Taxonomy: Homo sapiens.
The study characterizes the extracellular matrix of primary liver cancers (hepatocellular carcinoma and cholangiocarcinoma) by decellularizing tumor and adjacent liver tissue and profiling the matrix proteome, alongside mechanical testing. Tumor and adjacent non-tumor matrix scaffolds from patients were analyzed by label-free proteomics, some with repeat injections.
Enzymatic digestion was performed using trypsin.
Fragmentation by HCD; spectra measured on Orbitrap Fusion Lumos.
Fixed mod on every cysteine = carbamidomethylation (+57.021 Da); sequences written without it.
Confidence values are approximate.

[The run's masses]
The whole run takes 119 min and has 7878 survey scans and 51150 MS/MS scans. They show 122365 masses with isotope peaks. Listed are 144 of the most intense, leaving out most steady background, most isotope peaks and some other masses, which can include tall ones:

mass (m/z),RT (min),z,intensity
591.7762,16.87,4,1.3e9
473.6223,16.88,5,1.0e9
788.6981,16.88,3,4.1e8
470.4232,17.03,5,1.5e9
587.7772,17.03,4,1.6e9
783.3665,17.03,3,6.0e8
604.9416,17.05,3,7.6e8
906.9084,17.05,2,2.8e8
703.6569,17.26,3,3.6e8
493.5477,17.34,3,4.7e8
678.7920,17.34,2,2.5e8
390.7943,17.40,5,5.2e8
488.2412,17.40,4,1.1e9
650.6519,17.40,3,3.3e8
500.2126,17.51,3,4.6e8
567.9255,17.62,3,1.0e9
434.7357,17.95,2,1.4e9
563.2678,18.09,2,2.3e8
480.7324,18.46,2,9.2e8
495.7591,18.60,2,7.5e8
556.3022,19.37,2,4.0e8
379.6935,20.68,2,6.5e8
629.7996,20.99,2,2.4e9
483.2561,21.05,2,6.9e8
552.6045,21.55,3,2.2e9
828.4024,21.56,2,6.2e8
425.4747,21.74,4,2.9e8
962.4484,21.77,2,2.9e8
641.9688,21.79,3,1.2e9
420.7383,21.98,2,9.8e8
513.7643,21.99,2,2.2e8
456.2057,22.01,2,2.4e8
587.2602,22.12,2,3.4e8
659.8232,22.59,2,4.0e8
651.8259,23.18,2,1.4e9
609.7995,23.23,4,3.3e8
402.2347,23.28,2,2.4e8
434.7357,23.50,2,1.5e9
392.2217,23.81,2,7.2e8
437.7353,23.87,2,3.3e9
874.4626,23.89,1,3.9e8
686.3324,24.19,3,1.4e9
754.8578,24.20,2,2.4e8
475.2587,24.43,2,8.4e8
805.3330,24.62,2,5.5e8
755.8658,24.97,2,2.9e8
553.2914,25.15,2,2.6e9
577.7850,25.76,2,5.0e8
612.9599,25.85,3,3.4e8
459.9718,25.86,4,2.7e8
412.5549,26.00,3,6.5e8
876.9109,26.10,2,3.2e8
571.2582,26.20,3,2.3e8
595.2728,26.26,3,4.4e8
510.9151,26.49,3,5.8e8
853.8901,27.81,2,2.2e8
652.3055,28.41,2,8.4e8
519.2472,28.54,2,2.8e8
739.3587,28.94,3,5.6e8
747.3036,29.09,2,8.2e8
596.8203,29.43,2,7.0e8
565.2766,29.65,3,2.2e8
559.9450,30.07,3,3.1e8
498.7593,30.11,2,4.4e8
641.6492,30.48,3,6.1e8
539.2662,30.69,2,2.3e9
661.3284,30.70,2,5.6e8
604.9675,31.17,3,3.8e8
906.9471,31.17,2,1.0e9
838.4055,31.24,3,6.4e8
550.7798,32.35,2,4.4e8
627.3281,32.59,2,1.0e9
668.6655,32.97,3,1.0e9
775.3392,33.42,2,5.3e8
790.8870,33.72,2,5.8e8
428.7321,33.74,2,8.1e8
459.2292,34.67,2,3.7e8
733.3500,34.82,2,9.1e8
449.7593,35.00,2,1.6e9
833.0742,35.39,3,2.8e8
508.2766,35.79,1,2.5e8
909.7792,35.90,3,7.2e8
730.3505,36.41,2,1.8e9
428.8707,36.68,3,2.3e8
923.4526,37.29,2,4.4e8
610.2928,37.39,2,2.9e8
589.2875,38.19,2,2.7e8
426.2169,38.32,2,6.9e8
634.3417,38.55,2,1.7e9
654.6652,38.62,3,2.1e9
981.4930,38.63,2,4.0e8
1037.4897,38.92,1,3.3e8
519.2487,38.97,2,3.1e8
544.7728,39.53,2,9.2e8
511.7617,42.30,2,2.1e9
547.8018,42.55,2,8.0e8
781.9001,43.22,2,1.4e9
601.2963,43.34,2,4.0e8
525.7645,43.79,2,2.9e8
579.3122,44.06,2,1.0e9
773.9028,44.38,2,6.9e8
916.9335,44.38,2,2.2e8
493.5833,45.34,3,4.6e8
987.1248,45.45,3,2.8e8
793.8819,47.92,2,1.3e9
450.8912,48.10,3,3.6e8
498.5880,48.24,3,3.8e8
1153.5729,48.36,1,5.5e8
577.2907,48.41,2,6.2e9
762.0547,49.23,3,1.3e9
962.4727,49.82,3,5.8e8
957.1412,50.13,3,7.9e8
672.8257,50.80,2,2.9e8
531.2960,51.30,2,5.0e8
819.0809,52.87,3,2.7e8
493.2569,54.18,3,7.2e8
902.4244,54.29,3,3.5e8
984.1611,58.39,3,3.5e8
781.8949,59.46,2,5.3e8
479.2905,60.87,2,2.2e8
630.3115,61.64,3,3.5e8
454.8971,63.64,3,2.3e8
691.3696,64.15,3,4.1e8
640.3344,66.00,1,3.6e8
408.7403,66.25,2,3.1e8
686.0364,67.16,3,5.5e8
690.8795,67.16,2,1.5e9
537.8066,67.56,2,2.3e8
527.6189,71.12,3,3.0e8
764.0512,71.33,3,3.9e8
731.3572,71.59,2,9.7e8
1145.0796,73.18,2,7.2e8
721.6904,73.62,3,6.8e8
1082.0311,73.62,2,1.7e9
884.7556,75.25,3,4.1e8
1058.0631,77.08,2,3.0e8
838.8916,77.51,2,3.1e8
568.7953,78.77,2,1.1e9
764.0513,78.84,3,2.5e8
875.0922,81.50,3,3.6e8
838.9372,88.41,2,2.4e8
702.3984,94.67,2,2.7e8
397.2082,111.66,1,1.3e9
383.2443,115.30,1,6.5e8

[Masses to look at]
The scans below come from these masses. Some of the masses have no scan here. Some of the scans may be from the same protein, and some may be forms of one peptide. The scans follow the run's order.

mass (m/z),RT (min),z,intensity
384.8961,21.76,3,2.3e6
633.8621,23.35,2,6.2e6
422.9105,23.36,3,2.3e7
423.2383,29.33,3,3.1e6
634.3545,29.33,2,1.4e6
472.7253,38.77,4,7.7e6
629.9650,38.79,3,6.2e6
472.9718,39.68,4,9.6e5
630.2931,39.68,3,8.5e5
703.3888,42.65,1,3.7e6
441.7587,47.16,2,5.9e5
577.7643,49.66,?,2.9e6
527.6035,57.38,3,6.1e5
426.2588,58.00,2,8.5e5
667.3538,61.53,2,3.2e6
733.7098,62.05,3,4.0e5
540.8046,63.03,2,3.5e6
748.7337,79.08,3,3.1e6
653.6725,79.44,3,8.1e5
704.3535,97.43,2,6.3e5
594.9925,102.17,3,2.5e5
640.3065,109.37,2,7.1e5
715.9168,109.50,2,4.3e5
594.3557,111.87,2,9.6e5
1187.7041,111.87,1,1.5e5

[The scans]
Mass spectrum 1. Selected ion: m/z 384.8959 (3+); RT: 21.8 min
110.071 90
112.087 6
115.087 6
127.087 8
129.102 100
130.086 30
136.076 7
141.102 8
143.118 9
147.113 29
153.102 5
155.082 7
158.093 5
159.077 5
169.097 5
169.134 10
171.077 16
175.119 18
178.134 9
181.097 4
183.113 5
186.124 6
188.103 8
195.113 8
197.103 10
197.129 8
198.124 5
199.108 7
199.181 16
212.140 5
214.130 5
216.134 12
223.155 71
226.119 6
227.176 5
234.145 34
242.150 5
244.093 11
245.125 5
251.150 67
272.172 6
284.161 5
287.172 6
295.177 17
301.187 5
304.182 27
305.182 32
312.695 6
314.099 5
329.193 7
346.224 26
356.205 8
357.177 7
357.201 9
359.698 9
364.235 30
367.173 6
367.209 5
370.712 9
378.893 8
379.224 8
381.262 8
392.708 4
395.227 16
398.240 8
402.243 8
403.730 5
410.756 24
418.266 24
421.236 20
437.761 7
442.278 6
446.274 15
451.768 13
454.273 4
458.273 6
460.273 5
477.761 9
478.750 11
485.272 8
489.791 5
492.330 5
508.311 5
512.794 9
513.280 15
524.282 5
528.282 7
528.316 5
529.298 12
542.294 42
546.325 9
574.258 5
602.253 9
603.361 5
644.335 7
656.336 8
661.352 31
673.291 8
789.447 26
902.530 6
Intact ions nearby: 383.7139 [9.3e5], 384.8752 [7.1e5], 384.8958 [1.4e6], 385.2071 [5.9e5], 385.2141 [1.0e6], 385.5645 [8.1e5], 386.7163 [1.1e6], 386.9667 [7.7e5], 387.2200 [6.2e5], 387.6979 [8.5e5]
Likeliest peptide: HIIKDQLASK - 0.99
Fragment annotation: 129.102 y1-H2O; 110.071 imm H; 223.155 a2; 251.150 b2; 234.145 y2; 305.182 y3; 661.352 y6; 130.086 y1-NH3; 364.235 b3; 147.113 y1; 304.182 b5 2+; 789.447 y7; 346.224 b3-H2O; 418.266 y4; 295.177 b5-H2O 2+; 199.181 int. II-CO; 395.227 y7 2+; 451.768 y8 2+; 529.298 y5-NH3; 216.134 y2-H2O; 244.093 int. DQ; 546.325 y5; 359.698 b6-NH3 2+; 379.224 precursor-NH3 3+; 485.272 int. IKDQ; 378.893 precursor-H2O 3+; 357.177 int. DQL; 287.172 y3-H2O; 902.530 y8; 508.311 y9 2+; 528.316 y5-H2O; 242.150 int. QL; 159.077 int. AS; 460.273 b8 2+; 492.330 b4; 227.176 int. II

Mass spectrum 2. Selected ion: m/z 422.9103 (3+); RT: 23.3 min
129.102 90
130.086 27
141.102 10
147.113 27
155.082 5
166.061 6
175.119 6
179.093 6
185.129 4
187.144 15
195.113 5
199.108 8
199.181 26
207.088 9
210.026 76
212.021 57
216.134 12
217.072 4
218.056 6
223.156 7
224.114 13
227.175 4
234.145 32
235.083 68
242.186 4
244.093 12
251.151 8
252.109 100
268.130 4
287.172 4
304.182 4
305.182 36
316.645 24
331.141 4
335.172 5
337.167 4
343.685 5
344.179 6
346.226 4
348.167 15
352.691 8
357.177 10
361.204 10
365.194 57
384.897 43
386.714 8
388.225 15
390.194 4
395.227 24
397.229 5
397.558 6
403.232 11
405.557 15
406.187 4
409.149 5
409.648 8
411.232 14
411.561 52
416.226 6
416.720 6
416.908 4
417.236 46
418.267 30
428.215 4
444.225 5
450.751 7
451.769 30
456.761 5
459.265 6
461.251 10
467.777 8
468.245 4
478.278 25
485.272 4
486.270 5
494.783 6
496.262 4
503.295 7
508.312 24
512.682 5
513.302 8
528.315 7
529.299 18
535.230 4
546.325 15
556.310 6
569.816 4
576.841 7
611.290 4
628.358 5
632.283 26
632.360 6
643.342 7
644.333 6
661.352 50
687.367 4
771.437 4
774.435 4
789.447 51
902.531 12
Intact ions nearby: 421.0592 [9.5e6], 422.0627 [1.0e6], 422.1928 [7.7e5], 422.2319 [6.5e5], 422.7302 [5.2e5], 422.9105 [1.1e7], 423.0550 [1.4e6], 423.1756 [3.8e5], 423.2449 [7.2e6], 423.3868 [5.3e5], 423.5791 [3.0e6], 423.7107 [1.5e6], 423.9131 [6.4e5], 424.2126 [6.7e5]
Against scan 1, this peptide measures about 114.04 Da heavier. Shared peaks include that scan's y4, y5, y6, y7, y7 2+, y8, y8 2+ and y9 2+. Shifted by that mass, divided by the ion's charge: that scan's b2 to 365.194 (b3 here), b3 to 478.278 (b4 here), b5 2+ to 361.204 (b6 2+ here).
Likeliest peptide: NHIIKDQLASK - 0.99
Fragment annotation: 252.109 b2; 129.102 y1-H2O; 235.083 b2-NH3; 365.194 b3; 789.447 y7; 661.352 y6; 417.236 precursor-NH3 3+; 384.897 y10 3+; 305.182 y3; 234.145 y2; 418.267 y4; 451.769 y8 2+; 147.113 y1; 130.086 y1-NH3; 199.181 int. II-CO; 478.278 b4; 508.312 y9 2+; 395.227 y7 2+; 529.299 y5-NH3; 546.325 y5; 348.167 b3-NH3; 224.114 a2; 244.093 int. DQ; 902.531 y8; 216.134 y2-H2O; 361.204 b6 2+; 461.251 b4-NH3; 357.177 int. DQL; 386.714 y7-NH3 2+; 251.151 int. HI; 352.691 b6-NH3 2+; 223.156 int. HI-CO; 643.342 y6-H2O; 576.841 y10 2+; 528.315 y5-H2O; 416.720 b7-NH3 2+; 416.226 b7-H2O 2+; 227.175 int. II; 485.272 int. IKDQ; 287.172 y3-H2O; 416.908 precursor-H2O 3+; 771.437 y7-H2O; 428.215 int. DQLA; 185.129 int. LA; 242.186 int. IK

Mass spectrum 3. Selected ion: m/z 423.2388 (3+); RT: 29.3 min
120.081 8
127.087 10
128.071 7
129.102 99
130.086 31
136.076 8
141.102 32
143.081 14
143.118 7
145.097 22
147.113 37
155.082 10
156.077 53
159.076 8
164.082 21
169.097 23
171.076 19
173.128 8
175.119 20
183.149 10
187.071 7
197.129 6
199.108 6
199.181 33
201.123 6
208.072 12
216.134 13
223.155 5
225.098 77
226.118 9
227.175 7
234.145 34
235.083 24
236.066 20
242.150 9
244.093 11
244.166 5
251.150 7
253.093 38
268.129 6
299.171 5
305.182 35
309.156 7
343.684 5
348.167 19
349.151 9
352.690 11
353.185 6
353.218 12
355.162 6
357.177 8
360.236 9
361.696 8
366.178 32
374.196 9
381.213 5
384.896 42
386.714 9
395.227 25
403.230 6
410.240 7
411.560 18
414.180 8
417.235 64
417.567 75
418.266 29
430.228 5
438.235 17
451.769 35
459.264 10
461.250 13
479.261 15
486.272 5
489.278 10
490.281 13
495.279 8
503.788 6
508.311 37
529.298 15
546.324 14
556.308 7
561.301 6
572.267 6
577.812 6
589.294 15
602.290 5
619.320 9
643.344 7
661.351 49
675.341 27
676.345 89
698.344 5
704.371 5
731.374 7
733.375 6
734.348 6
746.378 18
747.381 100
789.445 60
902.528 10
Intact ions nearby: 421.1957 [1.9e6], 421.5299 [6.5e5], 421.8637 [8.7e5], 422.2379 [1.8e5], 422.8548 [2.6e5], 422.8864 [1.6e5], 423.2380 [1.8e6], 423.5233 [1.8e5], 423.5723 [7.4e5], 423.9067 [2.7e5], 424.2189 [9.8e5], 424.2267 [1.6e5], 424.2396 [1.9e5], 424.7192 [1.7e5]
Compared with scan 2, the neutral mass is about 0.99 Da heavier. Recurring here: scan 2's y5, y6, y7, y7 2+, y8, y8 2+, y9 2+ and y10 3+. Moved by the same mass, divided by the ion's charge: that scan's b2 to 253.093, b3 to 366.178, b4 to 479.261, b6 2+ to 361.696.
Likeliest peptide: N(deam)HIIKDQLASK - 0.99
Fragment annotation: 129.102 y1-H2O; 225.098 a2; 417.567 precursor-NH3 3+; 417.235 precursor-H2O 3+; 789.445 y7; 661.351 y6; 384.896 y10 3+; 253.093 b2; 508.311 y9 2+; 147.113 y1; 305.182 y3; 451.769 y8 2+; 234.145 y2; 199.181 int. II-CO; 366.178 b3; 130.086 y1-NH3; 418.266 y4; 395.227 y7 2+; 235.083 b2-H2O; 236.066 b2-NH3; 348.167 b3-H2O; 479.261 b4; 529.298 y5-NH3; 546.324 y5; 461.250 b4-H2O; 216.134 y2-H2O; 244.093 int. DQ; 352.690 b6-H2O 2+; 902.528 y8; 386.714 y7-NH3 2+; 242.150 int. QL; 349.151 b3-NH3; 357.177 int. DQL; 361.696 b6 2+; 159.076 int. AS; 643.344 y6-H2O; 227.175 int. II; 251.150 int. HI; 353.185 b6-NH3 2+; 561.301 b10 2+; 201.123 y4-NH3 2+; 223.155 int. HI-CO; 704.371 b6-H2O

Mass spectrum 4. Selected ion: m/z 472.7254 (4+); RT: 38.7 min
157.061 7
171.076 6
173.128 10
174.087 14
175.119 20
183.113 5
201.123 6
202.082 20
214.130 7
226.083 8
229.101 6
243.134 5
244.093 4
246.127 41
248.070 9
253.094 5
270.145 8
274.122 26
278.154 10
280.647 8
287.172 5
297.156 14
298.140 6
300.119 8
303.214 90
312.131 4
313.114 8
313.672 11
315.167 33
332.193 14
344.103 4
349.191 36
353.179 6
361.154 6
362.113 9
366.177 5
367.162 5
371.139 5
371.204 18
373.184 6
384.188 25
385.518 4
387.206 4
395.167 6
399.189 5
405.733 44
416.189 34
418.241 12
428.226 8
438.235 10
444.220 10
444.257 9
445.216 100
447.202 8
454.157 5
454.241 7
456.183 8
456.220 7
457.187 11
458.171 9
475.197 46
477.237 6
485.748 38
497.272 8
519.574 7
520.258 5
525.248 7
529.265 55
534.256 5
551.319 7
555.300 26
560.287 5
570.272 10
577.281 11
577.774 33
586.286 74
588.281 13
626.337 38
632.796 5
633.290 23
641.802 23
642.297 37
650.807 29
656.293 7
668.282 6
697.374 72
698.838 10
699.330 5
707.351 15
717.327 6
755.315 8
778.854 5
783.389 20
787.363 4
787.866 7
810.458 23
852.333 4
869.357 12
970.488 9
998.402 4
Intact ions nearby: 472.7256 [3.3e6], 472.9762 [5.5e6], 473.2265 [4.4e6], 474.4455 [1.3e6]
Likeliest peptide: NSLCIENSCIAAHDKR - 0.99
Fragment annotation: 303.214 y2; 586.286 y10 2+; 697.374 y6; 529.265 y9 2+; 475.197 b4; 405.733 y7 2+; 246.127 int. LC-CO; 485.748 y8 2+; 626.337 y5; 642.297 y11-NH3 2+; 349.191 y6 2+; 315.167 b3; 577.774 y10-NH3 2+; 650.807 y11 2+; 555.300 y4; 274.122 int. LC; 641.802 y11-H2O 2+; 810.458 y7; 202.082 b2; 175.119 y1; 707.351 y12 2+; 174.087 a2; 297.156 b3-H2O; 588.281 b5; 418.241 y3; 457.187 b4-H2O; 313.672 y5 2+; 577.281 y10-H2O 2+; 278.154 y4 2+; 698.838 y12-NH3 2+; 173.128 int. SL-CO; 570.272 b5-H2O; 248.070 int. SC; 970.488 y8; 362.113 int. NSC; 458.171 b4-NH3; 226.083 int. EN-H2O; 447.202 a4; 525.248 y13 3+; 787.866 y13 2+ isotope; 353.179 y9 3+; 361.154 int. SLC; 395.167 int. AAHD; 201.123 int. SL; 717.327 b6; 298.140 b3-NH3; 477.237 y8-NH3 2+; 520.258 y9-H2O 2+; 778.854 y13-NH3 2+; 560.287 a5; 183.113 int. SL-H2O; 287.172 a3; 243.134 int. IE; 253.094 int. HD; 787.363 y13 2+; 244.093 int. EN; 387.206 int. LCI; 344.103 int. NSC-H2O

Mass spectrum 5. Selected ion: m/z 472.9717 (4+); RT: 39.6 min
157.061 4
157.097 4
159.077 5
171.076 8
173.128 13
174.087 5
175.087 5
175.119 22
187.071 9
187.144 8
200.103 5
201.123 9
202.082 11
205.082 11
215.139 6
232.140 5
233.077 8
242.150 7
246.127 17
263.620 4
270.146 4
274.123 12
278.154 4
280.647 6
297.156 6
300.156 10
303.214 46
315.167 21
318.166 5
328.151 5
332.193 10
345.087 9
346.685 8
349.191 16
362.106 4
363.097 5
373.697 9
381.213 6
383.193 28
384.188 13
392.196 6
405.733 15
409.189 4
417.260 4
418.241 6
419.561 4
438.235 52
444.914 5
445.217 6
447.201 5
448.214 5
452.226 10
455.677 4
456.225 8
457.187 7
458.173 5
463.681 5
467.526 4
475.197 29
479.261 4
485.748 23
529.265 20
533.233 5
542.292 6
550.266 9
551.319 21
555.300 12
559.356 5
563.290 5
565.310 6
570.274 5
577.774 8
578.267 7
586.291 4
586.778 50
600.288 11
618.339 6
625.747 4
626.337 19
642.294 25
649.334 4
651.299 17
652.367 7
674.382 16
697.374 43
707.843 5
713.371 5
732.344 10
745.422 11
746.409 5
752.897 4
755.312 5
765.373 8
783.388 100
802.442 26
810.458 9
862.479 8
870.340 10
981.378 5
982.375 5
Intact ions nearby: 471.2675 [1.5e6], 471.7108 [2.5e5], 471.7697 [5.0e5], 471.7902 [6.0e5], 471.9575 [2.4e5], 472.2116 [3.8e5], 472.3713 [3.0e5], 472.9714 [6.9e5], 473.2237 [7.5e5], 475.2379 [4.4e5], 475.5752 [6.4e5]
Compared with scan 4, this peptide measures about 0.99 Da heavier. Recurring here: that scan's y4 2+, y5, y6, y6 2+, y7, y7 2+, y8 2+ and y9 2+. Moved by the same mass, divided by the ion's charge: scan 4's y10 2+ to 586.778, y11 2+ to 651.299, y12 2+ to 707.843.
Likeliest peptide: NSLCIEN(deam)SCIAAHDKR - 0.99
Fragment annotation: 586.778 y10 2+; 303.214 y2; 697.374 y6; 475.197 b4; 642.294 y11-H2O 2+; 485.748 y8 2+; 175.119 y1; 315.167 b3; 529.265 y9 2+; 626.337 y5; 651.299 y11 2+; 349.191 y6 2+; 405.733 y7 2+; 555.300 y4; 202.082 b2; 452.226 int. AHDK; 810.458 y7; 345.087 int. N(deam)SC-H2O; 577.774 y10-H2O 2+; 578.267 y10-NH3 2+; 457.187 b4-H2O; 297.156 b3-H2O; 418.241 y3; 174.087 a2; 458.173 b4-NH3; 363.097 int. N(deam)SC; 707.843 y12 2+; 570.274 b5-H2O; 447.201 a4; 278.154 y4 2+

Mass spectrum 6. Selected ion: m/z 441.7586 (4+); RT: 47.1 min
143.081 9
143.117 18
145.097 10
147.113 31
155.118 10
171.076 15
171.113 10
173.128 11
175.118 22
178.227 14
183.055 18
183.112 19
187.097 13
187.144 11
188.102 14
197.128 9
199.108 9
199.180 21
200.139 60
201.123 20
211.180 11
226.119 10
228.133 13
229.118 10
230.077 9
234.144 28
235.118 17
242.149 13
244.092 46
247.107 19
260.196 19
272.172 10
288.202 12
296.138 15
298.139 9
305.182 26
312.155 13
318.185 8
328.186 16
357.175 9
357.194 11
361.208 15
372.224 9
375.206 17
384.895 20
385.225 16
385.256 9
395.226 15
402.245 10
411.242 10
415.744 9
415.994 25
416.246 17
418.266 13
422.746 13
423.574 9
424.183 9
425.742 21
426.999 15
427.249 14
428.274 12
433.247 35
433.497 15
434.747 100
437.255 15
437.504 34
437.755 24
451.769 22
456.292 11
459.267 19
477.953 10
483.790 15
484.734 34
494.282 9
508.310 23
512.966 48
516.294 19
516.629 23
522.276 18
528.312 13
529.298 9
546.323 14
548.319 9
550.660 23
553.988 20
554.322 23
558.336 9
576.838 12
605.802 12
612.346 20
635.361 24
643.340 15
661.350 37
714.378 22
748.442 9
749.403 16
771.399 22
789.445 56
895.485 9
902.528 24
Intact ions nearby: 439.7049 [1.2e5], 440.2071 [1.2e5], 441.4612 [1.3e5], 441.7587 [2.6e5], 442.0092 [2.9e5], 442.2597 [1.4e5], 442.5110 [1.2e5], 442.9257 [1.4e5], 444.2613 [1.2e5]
Against scan 3, this peptide measures about 496.31 Da heavier. Shared peaks include scan 3's y5, y6, y7, y7 2+, y8, y8 2+, y9 2+ and y10 3+. Shifted by that mass: that scan's b2 to 749.403 (b6 here).
Likeliest peptide: NLLRN(deam)HIIKDQLASK - 0.60; alternatively N(deam)LLRNHIIKDQLASK - 0.35
The fragments leave the site open.
Fragment annotation (top candidate): 200.139 a2; 789.445 y7; 512.966 y13 3+; 661.350 y6; 437.504 precursor-NH3 4+; 147.113 y1; 234.144 y2; 305.182 y3; 437.755 precursor-NH3 4+ isotope; 902.528 y8; 550.660 y14 3+; 508.310 y9 2+; 451.769 y8 2+; 384.895 y10 3+; 201.123 y4-NH3 2+; 612.346 b5; 522.276 int. LRN(deam)H; 375.206 b6 2+; 749.403 b6; 643.340 y6-H2O; 437.255 precursor-H2O 4+; 395.226 y7 2+; 546.323 y5; 422.746 b7-H2O 2+; 418.266 y4; 528.312 y5-H2O; 228.133 b2; 576.838 y10 2+; 357.175 int. DQL; 529.298 y5-NH3

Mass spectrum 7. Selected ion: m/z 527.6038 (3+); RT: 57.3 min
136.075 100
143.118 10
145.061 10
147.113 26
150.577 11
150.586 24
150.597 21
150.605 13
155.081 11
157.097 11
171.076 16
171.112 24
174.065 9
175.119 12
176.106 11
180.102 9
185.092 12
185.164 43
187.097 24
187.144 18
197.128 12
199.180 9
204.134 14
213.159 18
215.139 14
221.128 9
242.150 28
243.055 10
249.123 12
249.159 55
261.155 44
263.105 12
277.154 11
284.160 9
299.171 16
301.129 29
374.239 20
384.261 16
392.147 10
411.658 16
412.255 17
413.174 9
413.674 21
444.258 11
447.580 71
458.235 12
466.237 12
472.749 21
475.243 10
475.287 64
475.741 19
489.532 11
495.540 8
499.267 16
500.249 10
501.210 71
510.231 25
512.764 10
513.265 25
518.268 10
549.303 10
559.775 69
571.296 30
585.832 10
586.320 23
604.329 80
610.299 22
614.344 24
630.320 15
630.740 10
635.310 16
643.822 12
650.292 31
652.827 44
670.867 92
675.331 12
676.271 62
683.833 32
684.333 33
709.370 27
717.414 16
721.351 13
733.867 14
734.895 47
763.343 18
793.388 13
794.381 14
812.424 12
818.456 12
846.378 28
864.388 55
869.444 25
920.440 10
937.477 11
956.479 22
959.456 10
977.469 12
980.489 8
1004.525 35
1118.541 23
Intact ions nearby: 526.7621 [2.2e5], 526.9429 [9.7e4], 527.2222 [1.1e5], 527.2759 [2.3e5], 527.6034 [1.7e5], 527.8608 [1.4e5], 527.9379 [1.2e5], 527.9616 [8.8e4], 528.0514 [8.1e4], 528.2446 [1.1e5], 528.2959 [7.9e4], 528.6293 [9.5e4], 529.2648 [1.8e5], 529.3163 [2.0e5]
Likeliest peptide: YLYHGQ(deam)TLETLGGK - 0.98
Fragment annotation: 136.075 imm Y; 604.329 y6; 475.287 y5; 864.388 b7; 249.159 a2; 652.827 y12 2+; 261.155 y3; 1004.525 y10; 571.296 y11 2+; 846.378 b7-H2O; 709.370 y13 2+; 147.113 y1; 586.320 y6-H2O; 374.239 y4; 763.343 b6; 717.414 y7; 204.134 y2; 643.822 y12-H2O 2+; 977.469 b8; 818.456 y8; 277.154 b2; 959.456 b8-H2O

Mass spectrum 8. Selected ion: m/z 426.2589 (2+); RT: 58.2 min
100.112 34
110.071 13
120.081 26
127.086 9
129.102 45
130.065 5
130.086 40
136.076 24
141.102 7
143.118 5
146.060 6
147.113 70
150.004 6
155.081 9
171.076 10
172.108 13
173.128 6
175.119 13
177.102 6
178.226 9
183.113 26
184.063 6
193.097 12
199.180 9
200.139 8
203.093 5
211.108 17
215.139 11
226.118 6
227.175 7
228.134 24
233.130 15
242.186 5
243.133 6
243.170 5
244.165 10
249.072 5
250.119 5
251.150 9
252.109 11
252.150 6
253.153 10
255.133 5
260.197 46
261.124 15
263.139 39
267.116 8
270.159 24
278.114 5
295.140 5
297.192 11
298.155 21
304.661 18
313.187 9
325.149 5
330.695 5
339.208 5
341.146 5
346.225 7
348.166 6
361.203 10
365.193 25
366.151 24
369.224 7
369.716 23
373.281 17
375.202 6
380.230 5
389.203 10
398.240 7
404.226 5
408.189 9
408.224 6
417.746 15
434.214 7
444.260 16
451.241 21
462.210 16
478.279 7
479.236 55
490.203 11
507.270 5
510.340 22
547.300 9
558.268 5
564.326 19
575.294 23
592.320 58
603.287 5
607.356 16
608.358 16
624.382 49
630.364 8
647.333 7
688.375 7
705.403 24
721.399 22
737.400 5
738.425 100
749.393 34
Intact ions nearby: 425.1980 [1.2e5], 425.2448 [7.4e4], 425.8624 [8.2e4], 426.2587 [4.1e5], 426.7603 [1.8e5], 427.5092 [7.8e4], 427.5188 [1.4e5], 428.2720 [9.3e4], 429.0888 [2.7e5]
Likeliest peptide: LNNHILK - 0.99
Fragment annotation: 738.425 y6; 147.113 y1; 592.320 b5; 479.236 b4; 624.382 y5; 260.197 y2; 129.102 y1-H2O; 130.086 y1-NH3; 365.193 int. NHI; 228.134 b2; 366.151 int. NNH; 705.403 b6; 369.716 y6 2+; 575.294 b5-NH3; 721.399 y6-NH3; 510.340 y4; 451.241 a4; 564.326 a5; 373.281 y3; 211.108 b2-NH3; 462.210 b4-NH3; 607.356 y5-NH3; 417.746 precursor-NH3 2+; 110.071 imm H; 252.109 int. NH; 361.203 y6-NH3 2+; 251.150 int. HI; 199.180 int. IL-CO; 200.139 a2; 688.375 b6-NH3; 478.279 int. NHIL; 227.175 int. IL; 242.186 y2-H2O; 325.149 b3-NH3; 243.170 y2-NH3

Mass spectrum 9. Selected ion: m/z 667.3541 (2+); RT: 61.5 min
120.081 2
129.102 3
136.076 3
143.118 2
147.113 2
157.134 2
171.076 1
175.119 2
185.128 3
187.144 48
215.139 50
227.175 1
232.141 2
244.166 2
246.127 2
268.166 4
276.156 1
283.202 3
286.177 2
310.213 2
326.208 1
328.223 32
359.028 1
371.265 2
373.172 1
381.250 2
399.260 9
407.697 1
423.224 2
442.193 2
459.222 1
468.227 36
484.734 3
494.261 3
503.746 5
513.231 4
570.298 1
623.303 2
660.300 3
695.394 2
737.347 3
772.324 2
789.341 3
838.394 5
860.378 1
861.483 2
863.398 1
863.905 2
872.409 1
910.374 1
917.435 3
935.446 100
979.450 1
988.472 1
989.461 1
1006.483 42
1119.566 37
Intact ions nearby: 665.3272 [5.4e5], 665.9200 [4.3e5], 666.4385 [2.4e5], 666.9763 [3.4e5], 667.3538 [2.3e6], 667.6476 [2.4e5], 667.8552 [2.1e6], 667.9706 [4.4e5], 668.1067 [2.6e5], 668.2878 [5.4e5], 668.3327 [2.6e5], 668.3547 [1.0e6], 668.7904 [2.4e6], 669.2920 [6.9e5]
Likeliest peptide: TLLAPTNEAFEK - 0.99
Fragment annotation: 935.446 y8; 215.139 b2; 187.144 a2; 1006.483 y9; 1119.566 y10; 468.227 y8 2+; 328.223 b3; 399.260 b4; 503.746 y9 2+; 838.394 y7; 513.231 int. PTNEA; 494.261 y4; 737.347 y6; 917.435 y8-H2O; 129.102 y1-H2O; 660.300 int. PTNEAF; 185.128 int. LA; 423.224 y3; 157.134 int. LA-CO; 120.081 imm F; 381.250 b4-H2O; 442.193 int. PTNE; 371.265 a4; 147.113 y1; 623.303 y5; 310.213 b3-H2O; 227.175 int. LL; 988.472 y9-H2O; 276.156 y2; 459.222 y8-H2O 2+; 989.461 y9-NH3

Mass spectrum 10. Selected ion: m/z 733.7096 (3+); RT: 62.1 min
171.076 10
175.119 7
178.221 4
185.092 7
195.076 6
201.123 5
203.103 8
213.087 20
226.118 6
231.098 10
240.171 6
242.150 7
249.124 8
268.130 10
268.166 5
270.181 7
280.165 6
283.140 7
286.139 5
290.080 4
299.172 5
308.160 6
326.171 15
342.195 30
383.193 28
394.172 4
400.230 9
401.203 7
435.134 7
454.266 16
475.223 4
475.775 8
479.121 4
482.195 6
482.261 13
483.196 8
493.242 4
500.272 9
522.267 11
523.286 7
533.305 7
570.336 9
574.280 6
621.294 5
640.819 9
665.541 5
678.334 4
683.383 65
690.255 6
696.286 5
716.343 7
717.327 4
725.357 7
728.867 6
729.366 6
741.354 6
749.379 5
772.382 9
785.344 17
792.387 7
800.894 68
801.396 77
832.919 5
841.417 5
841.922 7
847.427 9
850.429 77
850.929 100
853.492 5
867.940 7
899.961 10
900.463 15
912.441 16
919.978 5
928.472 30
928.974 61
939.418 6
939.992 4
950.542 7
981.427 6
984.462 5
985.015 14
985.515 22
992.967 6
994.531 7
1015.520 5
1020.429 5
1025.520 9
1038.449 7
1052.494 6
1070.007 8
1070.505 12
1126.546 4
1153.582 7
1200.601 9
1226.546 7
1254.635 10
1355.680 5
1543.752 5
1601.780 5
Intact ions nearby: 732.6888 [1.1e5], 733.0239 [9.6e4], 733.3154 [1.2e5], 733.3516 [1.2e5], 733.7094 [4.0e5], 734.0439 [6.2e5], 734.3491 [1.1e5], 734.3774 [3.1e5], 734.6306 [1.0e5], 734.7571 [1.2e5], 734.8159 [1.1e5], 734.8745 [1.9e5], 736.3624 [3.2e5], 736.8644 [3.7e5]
Likeliest peptide: ETLGVVGSTTTQLYTDRTEK - 0.99
Fragment annotation: 850.929 y15 2+ isotope; 850.429 y15 2+; 801.396 y14 2+ isotope; 800.894 y14 2+; 928.974 y17 2+ isotope; 928.472 y17 2+; 383.193 b4-H2O; 985.515 y18 2+ isotope; 213.087 b2-H2O; 912.441 y7; 326.171 b3-H2O; 900.463 y16 2+ isotope; 985.015 y18 2+; 482.261 b5-H2O; 899.961 y16 2+; 231.098 b2; 1254.635 y10; 1025.520 y8; 500.272 b5; 772.382 y13 2+; 203.103 a2; 1153.582 y9; 533.305 y4; 401.203 b4; 792.387 y14-NH3 2+; 841.922 y15-NH3 2+; 270.181 int. LGV; 729.366 y12 2+ isotope; 728.867 y12 2+; 841.417 y15-H2O 2+; 749.379 y6; 1543.752 y13; 1355.680 y11

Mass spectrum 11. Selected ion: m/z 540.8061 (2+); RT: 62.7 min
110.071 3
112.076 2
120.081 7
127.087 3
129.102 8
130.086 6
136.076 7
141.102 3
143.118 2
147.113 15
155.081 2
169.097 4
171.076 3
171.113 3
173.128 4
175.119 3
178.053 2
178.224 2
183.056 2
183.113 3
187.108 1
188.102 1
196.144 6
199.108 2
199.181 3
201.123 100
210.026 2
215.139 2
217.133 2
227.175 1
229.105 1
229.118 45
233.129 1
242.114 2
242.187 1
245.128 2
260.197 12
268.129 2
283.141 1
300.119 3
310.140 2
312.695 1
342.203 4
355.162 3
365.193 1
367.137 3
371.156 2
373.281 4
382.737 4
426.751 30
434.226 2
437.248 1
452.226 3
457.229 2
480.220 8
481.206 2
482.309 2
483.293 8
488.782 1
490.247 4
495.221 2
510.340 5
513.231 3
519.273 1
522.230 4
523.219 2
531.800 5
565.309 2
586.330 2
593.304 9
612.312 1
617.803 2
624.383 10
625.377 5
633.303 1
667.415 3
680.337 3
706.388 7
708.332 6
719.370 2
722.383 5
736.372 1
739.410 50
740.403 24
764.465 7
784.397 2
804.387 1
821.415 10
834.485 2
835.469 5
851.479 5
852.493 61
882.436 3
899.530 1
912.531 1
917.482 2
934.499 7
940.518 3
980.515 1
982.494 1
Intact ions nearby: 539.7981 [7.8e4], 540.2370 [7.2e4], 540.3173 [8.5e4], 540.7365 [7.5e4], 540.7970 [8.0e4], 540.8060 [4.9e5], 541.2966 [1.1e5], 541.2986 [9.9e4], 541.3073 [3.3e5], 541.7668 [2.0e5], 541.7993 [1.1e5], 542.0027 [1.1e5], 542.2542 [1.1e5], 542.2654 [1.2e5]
Against scan 8, the neutral mass is about 229.09 Da heavier. The peaks in common include that scan's y1, y2, y3, y4 and y5. Moved by the same mass: that scan's b2 to 457.229 (b4 here), b4 to 708.332 (b6 here), b5 to 821.415 (b7 here), b6 to 934.499 (b8 here).
Likeliest peptide: DLLN(deam)NHILK - 0.95
Fragment annotation: 201.123 a2; 852.493 y7; 739.410 y6; 229.118 b2; 426.751 y7 2+; 147.113 y1; 260.197 y2; 624.383 y5; 821.415 b7; 480.220 int. LN(deam)NH; 483.293 y8 2+; 129.102 y1-H2O; 934.499 b8; 130.086 y1-NH3; 708.332 b6; 835.469 y7-NH3; 510.340 y4; 722.383 y6-NH3; 531.800 precursor-H2O 2+; 342.203 b3; 373.281 y3; 110.071 imm H; 199.181 int. LL-CO; 680.337 a6; 367.137 int. N(deam)NH; 457.229 b4; 365.193 int. NHI; 312.695 y5 2+; 227.175 int. LL; 242.187 y2-H2O; 804.387 b7-NH3

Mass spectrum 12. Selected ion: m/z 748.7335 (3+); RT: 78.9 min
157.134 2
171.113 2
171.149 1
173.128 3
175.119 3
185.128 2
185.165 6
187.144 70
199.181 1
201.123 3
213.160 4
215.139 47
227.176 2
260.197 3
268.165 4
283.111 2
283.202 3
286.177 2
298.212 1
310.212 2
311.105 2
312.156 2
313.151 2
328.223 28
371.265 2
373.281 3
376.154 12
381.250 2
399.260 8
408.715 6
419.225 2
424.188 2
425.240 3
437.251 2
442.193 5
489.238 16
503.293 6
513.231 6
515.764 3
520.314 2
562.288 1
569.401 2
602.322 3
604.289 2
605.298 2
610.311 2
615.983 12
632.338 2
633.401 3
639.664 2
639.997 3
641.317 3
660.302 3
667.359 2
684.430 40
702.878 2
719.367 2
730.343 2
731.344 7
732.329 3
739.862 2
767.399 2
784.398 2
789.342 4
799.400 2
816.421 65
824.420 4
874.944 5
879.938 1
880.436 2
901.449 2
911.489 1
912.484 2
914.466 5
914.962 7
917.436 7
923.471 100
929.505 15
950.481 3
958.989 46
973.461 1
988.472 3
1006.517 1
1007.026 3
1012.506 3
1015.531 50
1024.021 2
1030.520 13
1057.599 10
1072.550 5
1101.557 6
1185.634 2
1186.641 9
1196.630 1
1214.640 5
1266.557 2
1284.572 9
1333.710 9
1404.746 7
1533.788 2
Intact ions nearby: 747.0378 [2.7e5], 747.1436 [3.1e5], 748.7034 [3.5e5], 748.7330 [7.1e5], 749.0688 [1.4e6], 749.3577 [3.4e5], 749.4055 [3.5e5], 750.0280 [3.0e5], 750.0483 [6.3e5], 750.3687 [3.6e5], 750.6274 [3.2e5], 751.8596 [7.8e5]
Against scan 9, this peptide measures about 910.49 Da heavier. Shared peaks include that scan's b2, b3 and b4. Moved by the same mass: that scan's y1 to 1057.599 (y9 here), y2 to 1186.641 (y10 here), y3 to 1333.710 (y11 here), y4 to 1404.746 (y12 here), y5 to 1533.788 (y13 here).
Likeliest peptide: TLLAPTNEAFEKIPSETLNR - 0.99
Fragment annotation: 923.471 y16 2+; 187.144 a2; 816.421 y7; 1015.531 y18 2+; 215.139 b2; 958.989 y17 2+; 328.223 b3; 929.505 y8; 1057.599 y9; 1333.710 y11; 1186.641 y10; 399.260 b4; 1404.746 y12; 914.962 y16-NH3 2+; 513.231 int. PTNEA; 408.715 y7 2+; 503.293 y4; 874.944 y15 2+; 442.193 int. PTNE; 914.466 y16-H2O 2+; 824.420 y14 2+; 175.119 y1; 1007.026 y18-NH3 2+; 660.302 int. PTNEAF; 639.997 y17 3+ isotope; 950.481 y17-NH3 2+; 185.128 int. LA; 310.212 b3-H2O; 371.265 a4; 702.878 y12 2+; 157.134 int. LA-CO; 719.367 y6; 632.338 y5; 1533.788 y13; 912.484 y8-NH3; 799.400 y7-NH3; 227.176 int. LL; 639.664 y17 3+; 313.151 int. PTN; 767.399 y13 2+; 667.359 y11 2+; 381.250 b4-H2O; 298.212 int. LLA; 1006.517 y18-H2O 2+; 199.181 int. LL-CO; 911.489 b9

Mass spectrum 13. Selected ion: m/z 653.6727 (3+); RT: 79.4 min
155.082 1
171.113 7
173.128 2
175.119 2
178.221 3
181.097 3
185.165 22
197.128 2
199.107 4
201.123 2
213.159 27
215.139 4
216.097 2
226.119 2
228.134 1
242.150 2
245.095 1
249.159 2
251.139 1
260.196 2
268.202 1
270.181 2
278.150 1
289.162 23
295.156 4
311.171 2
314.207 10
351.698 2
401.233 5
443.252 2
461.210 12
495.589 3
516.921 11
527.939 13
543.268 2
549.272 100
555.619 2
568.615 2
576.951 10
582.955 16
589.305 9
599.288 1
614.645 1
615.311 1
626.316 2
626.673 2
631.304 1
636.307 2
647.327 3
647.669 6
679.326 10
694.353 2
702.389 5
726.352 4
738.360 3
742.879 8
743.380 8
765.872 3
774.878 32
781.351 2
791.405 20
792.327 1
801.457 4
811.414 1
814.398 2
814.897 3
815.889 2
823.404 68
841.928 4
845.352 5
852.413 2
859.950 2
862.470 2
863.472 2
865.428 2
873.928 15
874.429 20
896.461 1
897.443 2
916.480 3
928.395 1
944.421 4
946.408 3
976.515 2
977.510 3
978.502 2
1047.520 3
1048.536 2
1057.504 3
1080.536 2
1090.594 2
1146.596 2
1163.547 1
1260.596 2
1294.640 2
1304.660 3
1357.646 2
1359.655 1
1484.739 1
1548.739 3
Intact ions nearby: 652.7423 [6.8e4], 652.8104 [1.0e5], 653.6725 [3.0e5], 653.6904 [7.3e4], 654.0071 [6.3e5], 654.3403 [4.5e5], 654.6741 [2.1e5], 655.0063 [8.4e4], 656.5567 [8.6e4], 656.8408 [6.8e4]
Likeliest peptide: VLTPPM(ox)GTVMDVLKGDNR - 0.99
Fragment annotation: 549.272 y15 3+; 823.404 y15 2+; 774.878 y14 2+; 213.159 b2; 289.162 y2; 185.165 a2; 791.405 y15-CH4SO 2+; 874.429 y16 2+ isotope; 582.955 y16 3+; 873.928 y16 2+; 461.210 y4; 314.207 b3; 589.305 y5; 743.380 y14-CH4SO 2+ isotope; 742.879 y14-CH4SO 2+; 171.113 int. TP-CO; 647.669 precursor-H2O 3+; 702.389 y6; 401.233 y7 2+; 295.156 y5 2+; 801.457 y7; 199.107 int. TP; 841.928 y16-CH4SO 2+; 215.139 int. LT; 726.352 y13 2+; 1304.660 y12; 814.897 y15-NH3 2+; 765.872 y14-H2O 2+; 1047.520 y9; 181.097 int. TP-H2O; 916.480 y8; 1548.739 y14; 175.119 y1; 1146.596 y10; 201.123 int. TV; 197.128 int. LT-H2O; 351.698 y6 2+; 173.128 int. TV-CO; 694.353 b7-H2O; 814.398 y15-H2O 2+; 245.095 int. PM(ox); 599.288 int. PPM(ox)GTV

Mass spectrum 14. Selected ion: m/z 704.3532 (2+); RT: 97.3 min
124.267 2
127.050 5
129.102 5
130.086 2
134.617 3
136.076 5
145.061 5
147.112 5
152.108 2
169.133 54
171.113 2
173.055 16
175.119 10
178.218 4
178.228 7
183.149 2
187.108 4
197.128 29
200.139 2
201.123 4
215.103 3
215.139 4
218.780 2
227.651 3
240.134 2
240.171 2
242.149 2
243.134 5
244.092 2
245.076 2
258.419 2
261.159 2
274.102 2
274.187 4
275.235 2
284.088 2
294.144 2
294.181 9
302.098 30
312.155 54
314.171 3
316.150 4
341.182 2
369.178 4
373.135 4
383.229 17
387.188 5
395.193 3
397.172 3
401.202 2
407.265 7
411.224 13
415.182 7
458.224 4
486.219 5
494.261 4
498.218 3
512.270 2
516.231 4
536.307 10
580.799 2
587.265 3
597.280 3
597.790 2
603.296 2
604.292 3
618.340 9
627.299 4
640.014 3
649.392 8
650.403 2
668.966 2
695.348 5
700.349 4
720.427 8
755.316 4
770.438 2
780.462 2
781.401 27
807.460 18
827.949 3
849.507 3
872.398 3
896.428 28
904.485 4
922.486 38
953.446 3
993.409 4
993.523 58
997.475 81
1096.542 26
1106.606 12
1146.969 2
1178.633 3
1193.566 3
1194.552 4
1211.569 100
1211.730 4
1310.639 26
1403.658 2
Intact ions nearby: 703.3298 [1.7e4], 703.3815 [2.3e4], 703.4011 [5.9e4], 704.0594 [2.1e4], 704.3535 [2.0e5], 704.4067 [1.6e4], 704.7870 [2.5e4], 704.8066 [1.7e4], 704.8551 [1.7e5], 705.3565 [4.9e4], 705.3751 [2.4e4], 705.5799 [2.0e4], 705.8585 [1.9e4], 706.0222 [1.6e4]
Likeliest peptide: GDELADSALEIFK - 0.99
Fragment annotation: 993.523 y9; 922.486 y8; 302.098 b3; 807.460 y7; 173.055 b2; 1106.606 y10; 536.307 y4; 294.181 y2; 720.427 y6; 649.392 y5; 407.265 y3; 415.182 b4; 147.112 y1; 387.188 a4; 129.102 y1-H2O; 145.061 a2; 695.348 precursor-H2O 2+; 486.219 b5; 458.224 a5; 904.485 y8-H2O; 872.398 b9; 397.172 b4-H2O; 314.171 int. ELA; 284.088 b3-H2O; 401.202 int. SALE; 274.102 a3; 130.086 y1-NH3

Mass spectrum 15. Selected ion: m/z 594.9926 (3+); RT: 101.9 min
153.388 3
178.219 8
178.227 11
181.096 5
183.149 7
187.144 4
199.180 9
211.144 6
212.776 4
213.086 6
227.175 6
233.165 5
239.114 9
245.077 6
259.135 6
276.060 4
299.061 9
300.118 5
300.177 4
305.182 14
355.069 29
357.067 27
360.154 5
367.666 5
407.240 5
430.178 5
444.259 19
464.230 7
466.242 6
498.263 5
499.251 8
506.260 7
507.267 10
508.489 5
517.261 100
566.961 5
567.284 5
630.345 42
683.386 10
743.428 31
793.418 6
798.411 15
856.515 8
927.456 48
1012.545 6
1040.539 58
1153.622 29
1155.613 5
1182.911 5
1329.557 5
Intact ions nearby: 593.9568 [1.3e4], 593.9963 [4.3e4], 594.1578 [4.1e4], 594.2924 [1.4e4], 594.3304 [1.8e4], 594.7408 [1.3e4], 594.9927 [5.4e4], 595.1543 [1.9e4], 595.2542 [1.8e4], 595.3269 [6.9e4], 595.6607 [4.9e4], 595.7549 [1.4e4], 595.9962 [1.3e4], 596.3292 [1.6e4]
Likeliest peptide: GVIHYIDELLIPDSAK - 0.99
Fragment annotation: 517.261 y5; 1040.539 b9; 927.456 b8; 630.345 y6; 743.428 y7; 1153.622 b10; 798.411 b7; 305.182 y3; 683.386 b6; 199.180 int. LL-CO; 856.515 y8; 499.251 y5-H2O; 464.230 b8 2+; 183.149 int. IP-CO; 259.135 y5 2+; 213.086 int. PD; 1012.545 a9; 245.077 int. DE; 211.144 int. IP; 227.175 int. LL; 300.118 int. PDS; 407.240 b4

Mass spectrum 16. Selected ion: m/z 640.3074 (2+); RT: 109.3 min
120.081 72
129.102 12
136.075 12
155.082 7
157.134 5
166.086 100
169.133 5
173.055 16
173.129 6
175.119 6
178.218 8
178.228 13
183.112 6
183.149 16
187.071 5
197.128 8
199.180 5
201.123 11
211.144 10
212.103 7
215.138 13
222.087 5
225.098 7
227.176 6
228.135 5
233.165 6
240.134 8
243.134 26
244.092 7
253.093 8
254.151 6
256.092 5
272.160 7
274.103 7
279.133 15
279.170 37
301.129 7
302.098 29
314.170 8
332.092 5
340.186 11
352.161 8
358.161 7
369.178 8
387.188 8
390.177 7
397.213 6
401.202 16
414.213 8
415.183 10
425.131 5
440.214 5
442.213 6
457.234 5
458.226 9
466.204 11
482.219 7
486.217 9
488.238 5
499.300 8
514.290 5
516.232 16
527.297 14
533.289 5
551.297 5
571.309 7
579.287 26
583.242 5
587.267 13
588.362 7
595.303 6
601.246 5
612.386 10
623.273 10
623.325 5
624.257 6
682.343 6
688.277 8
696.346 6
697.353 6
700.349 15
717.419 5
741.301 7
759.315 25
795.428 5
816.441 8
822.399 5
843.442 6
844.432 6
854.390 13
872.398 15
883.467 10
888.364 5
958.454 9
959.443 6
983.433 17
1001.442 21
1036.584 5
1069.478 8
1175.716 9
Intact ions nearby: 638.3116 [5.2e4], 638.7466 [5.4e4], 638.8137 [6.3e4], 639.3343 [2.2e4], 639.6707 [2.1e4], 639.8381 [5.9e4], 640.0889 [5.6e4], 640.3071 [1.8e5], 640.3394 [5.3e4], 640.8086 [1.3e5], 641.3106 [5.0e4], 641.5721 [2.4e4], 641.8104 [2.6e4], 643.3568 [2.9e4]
Relative to scan 14, the neutral mass is about 128.09 Da lighter. The peaks in common include scan 14's b2, b3, b4, b5 and b9. Shifted by that mass: that scan's y2 to 166.086 (y1 here), y3 to 279.170 (y2 here).
Likeliest peptide: GDELADSALEIF - 0.99
Fragment annotation: 166.086 y1; 120.081 imm F; 279.170 y2; 302.098 b3; 759.315 b8; 1001.442 b10; 983.433 b10-H2O; 401.202 int. SALE; 173.055 b2; 872.398 b9; 854.390 b9-H2O; 415.183 b4; 458.226 a5; 486.217 b5; 314.170 int. ELA; 387.188 a4; 688.277 b7; 741.301 b8-H2O; 272.160 int. SAL; 358.161 int. DEL; 274.103 a3; 254.151 int. SAL-H2O; 601.246 b6

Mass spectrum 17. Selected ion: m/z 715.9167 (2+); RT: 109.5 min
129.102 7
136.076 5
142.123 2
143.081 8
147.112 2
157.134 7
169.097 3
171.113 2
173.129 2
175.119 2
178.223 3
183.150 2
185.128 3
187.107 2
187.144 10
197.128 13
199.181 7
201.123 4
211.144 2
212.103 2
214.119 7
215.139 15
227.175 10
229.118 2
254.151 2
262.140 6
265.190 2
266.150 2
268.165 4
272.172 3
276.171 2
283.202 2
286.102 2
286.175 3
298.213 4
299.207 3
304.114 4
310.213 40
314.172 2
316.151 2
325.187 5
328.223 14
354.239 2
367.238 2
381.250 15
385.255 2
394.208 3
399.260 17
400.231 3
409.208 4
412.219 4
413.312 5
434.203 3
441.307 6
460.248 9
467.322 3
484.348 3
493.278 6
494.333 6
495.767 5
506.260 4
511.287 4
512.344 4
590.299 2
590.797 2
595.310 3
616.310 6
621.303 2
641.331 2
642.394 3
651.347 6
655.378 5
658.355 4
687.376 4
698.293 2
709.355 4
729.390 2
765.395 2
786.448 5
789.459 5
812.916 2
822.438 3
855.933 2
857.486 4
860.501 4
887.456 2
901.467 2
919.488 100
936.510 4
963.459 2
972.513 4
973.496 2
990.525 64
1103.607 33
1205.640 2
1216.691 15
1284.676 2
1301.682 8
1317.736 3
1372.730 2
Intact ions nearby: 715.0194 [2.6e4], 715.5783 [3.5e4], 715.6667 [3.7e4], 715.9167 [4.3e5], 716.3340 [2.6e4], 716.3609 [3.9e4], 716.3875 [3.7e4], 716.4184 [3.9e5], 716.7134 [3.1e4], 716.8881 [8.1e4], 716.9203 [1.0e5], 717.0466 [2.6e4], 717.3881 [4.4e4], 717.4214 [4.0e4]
Likeliest peptide: LTLLAPLNSVFKD - 0.99
Fragment annotation: 919.488 y8; 990.525 y9; 310.213 b3-H2O; 1103.607 y10; 399.260 int. TLLA; 215.139 b2; 1216.691 y11; 328.223 b3; 197.128 b2-H2O; 227.175 int. LL; 187.144 a2; 460.248 y8 2+; 157.134 int. LA-CO; 199.181 int. LL-CO; 441.307 b4; 494.333 b5-H2O; 262.140 y2; 325.187 int. PLN; 495.767 y9 2+; 413.312 a4; 511.287 int. PLNSV; 409.208 y3; 658.355 int. PLNSVF; 512.344 b5; 298.213 int. LLA; 709.355 y6; 972.513 y9-H2O; 412.219 int. PLNS; 185.128 int. LA; 595.310 y5; 1317.736 y12; 484.348 a5; 822.438 y7; 169.097 int. AP; 211.144 int. PL; 276.171 int. FK; 183.150 int. PL-CO; 973.496 y9-NH3; 187.107 int. SV

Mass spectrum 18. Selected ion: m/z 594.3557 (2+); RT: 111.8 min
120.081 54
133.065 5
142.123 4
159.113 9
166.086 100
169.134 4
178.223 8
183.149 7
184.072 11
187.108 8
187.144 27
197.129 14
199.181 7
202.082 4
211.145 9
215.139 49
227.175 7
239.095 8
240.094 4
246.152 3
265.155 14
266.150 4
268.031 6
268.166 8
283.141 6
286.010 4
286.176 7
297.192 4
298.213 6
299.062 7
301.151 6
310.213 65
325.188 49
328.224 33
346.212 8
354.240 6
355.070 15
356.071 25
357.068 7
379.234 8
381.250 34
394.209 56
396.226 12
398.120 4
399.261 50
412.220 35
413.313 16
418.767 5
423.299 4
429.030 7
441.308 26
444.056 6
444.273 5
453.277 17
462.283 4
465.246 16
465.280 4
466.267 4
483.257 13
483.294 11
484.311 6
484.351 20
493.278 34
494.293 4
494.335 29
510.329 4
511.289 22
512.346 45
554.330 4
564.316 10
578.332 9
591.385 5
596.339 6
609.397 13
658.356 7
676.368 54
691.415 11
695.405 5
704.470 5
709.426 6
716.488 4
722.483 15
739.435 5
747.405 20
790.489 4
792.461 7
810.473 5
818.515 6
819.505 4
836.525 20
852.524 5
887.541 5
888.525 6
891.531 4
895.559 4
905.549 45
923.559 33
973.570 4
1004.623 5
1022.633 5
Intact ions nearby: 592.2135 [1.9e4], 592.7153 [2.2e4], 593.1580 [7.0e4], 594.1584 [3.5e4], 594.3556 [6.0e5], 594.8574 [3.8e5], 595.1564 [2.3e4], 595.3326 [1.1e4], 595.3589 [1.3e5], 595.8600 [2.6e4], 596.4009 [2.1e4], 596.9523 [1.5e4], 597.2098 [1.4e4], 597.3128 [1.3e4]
Compared with scan 17, this peptide measures about 243.12 Da lighter. The peaks in common include that scan's b2, b3, b4 and b5. Moved by the same mass: that scan's y3 to 166.086 (y1 here), y8 to 676.368 (y6 here), y9 to 747.405 (y7 here), y11 to 973.570 (y9 here).
Likeliest peptide: LTLLAPLNSVF - 0.99
Fragment annotation: 166.086 y1; 310.213 b3-H2O; 676.368 y6; 120.081 imm F; 399.261 int. TLLA; 215.139 b2; 325.188 int. PLN; 905.549 b9-H2O; 512.346 b5; 412.220 int. PLNS; 328.224 b3; 923.559 b9; 494.335 b5-H2O; 187.144 a2; 441.308 b4; 511.289 int. PLNSV; 836.525 b8; 747.405 y7; 484.351 a5; 413.313 a4; 722.483 b7; 265.155 y2; 197.129 b2-H2O; 609.397 b6; 396.226 int. APLN; 184.072 int. NS-H2O; 159.113 int. SV-CO; 211.145 int. PL; 187.108 int. SV; 227.175 int. LL; 183.149 int. PL-CO; 658.356 y6-H2O; 199.181 int. LL-CO; 301.151 int. NSV; 298.213 int. LLA; 283.141 int. NSV-H2O; 818.515 b8-H2O; 704.470 b7-H2O; 1004.623 b10-H2O; 1022.633 b10; 591.385 b6-H2O; 202.082 int. NS; 895.559 a9; 819.505 b8-NH3; 423.299 b4-H2O; 973.570 y9

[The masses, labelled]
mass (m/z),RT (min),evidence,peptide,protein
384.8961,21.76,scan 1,HIIKDQLASK,TGFBI
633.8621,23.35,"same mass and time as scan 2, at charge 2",NHIIKDQLASK,TGFBI
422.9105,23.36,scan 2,NHIIKDQLASK,TGFBI
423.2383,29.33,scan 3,N(deam)HIIKDQLASK,TGFBI
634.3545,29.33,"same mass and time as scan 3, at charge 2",N(deam)HIIKDQLASK,TGFBI
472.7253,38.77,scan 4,NSLCIENSCIAAHDKR,TGFBI
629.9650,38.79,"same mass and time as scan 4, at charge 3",NSLCIENSCIAAHDKR,TGFBI
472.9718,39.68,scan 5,NSLCIEN(deam)SCIAAHDKR,TGFBI
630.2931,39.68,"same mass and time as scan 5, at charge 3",NSLCIEN(deam)SCIAAHDKR,TGFBI
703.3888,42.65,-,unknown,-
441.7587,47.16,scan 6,NLLRN(deam)HIIKDQLASK (site uncertain),TGFBI
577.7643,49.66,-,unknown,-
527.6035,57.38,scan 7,YLYHGQ(deam)TLETLGGK,TGFBI
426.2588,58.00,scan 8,LNNHILK,TGFBI
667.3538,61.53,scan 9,TLLAPTNEAFEK,TGFBI
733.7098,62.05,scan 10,ETLGVVGSTTTQLYTDRTEK,TGFBI
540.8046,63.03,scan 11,DLLN(deam)NHILK,TGFBI
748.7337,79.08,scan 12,TLLAPTNEAFEKIPSETLNR,TGFBI
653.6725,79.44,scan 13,VLTPPM(ox)GTVMDVLKGDNR,TGFBI
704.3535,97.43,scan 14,GDELADSALEIFK,TGFBI
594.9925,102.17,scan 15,GVIHYIDELLIPDSAK,TGFBI
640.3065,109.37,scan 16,GDELADSALEIF,TGFBI
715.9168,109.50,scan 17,LTLLAPLNSVFKD,TGFBI
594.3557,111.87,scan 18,LTLLAPLNSVF,TGFBI
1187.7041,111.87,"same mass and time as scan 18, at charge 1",LTLLAPLNSVF,TGFBI

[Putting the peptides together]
- Scans 1, 2, 3, 4, 5, 6, 7, 8, 9, 10, 11, 12, 13, 14, 15, 16, 17 and 18: 16 peptides of Transforming growth factor-beta-induced protein ig-h3 (TGFBI, Q15582). These scans cover residues 108-127, 276-295, 305-313, 362-377, 410-422, 433-461, 470-485, 497-514 and 643-655 of its 683 residues.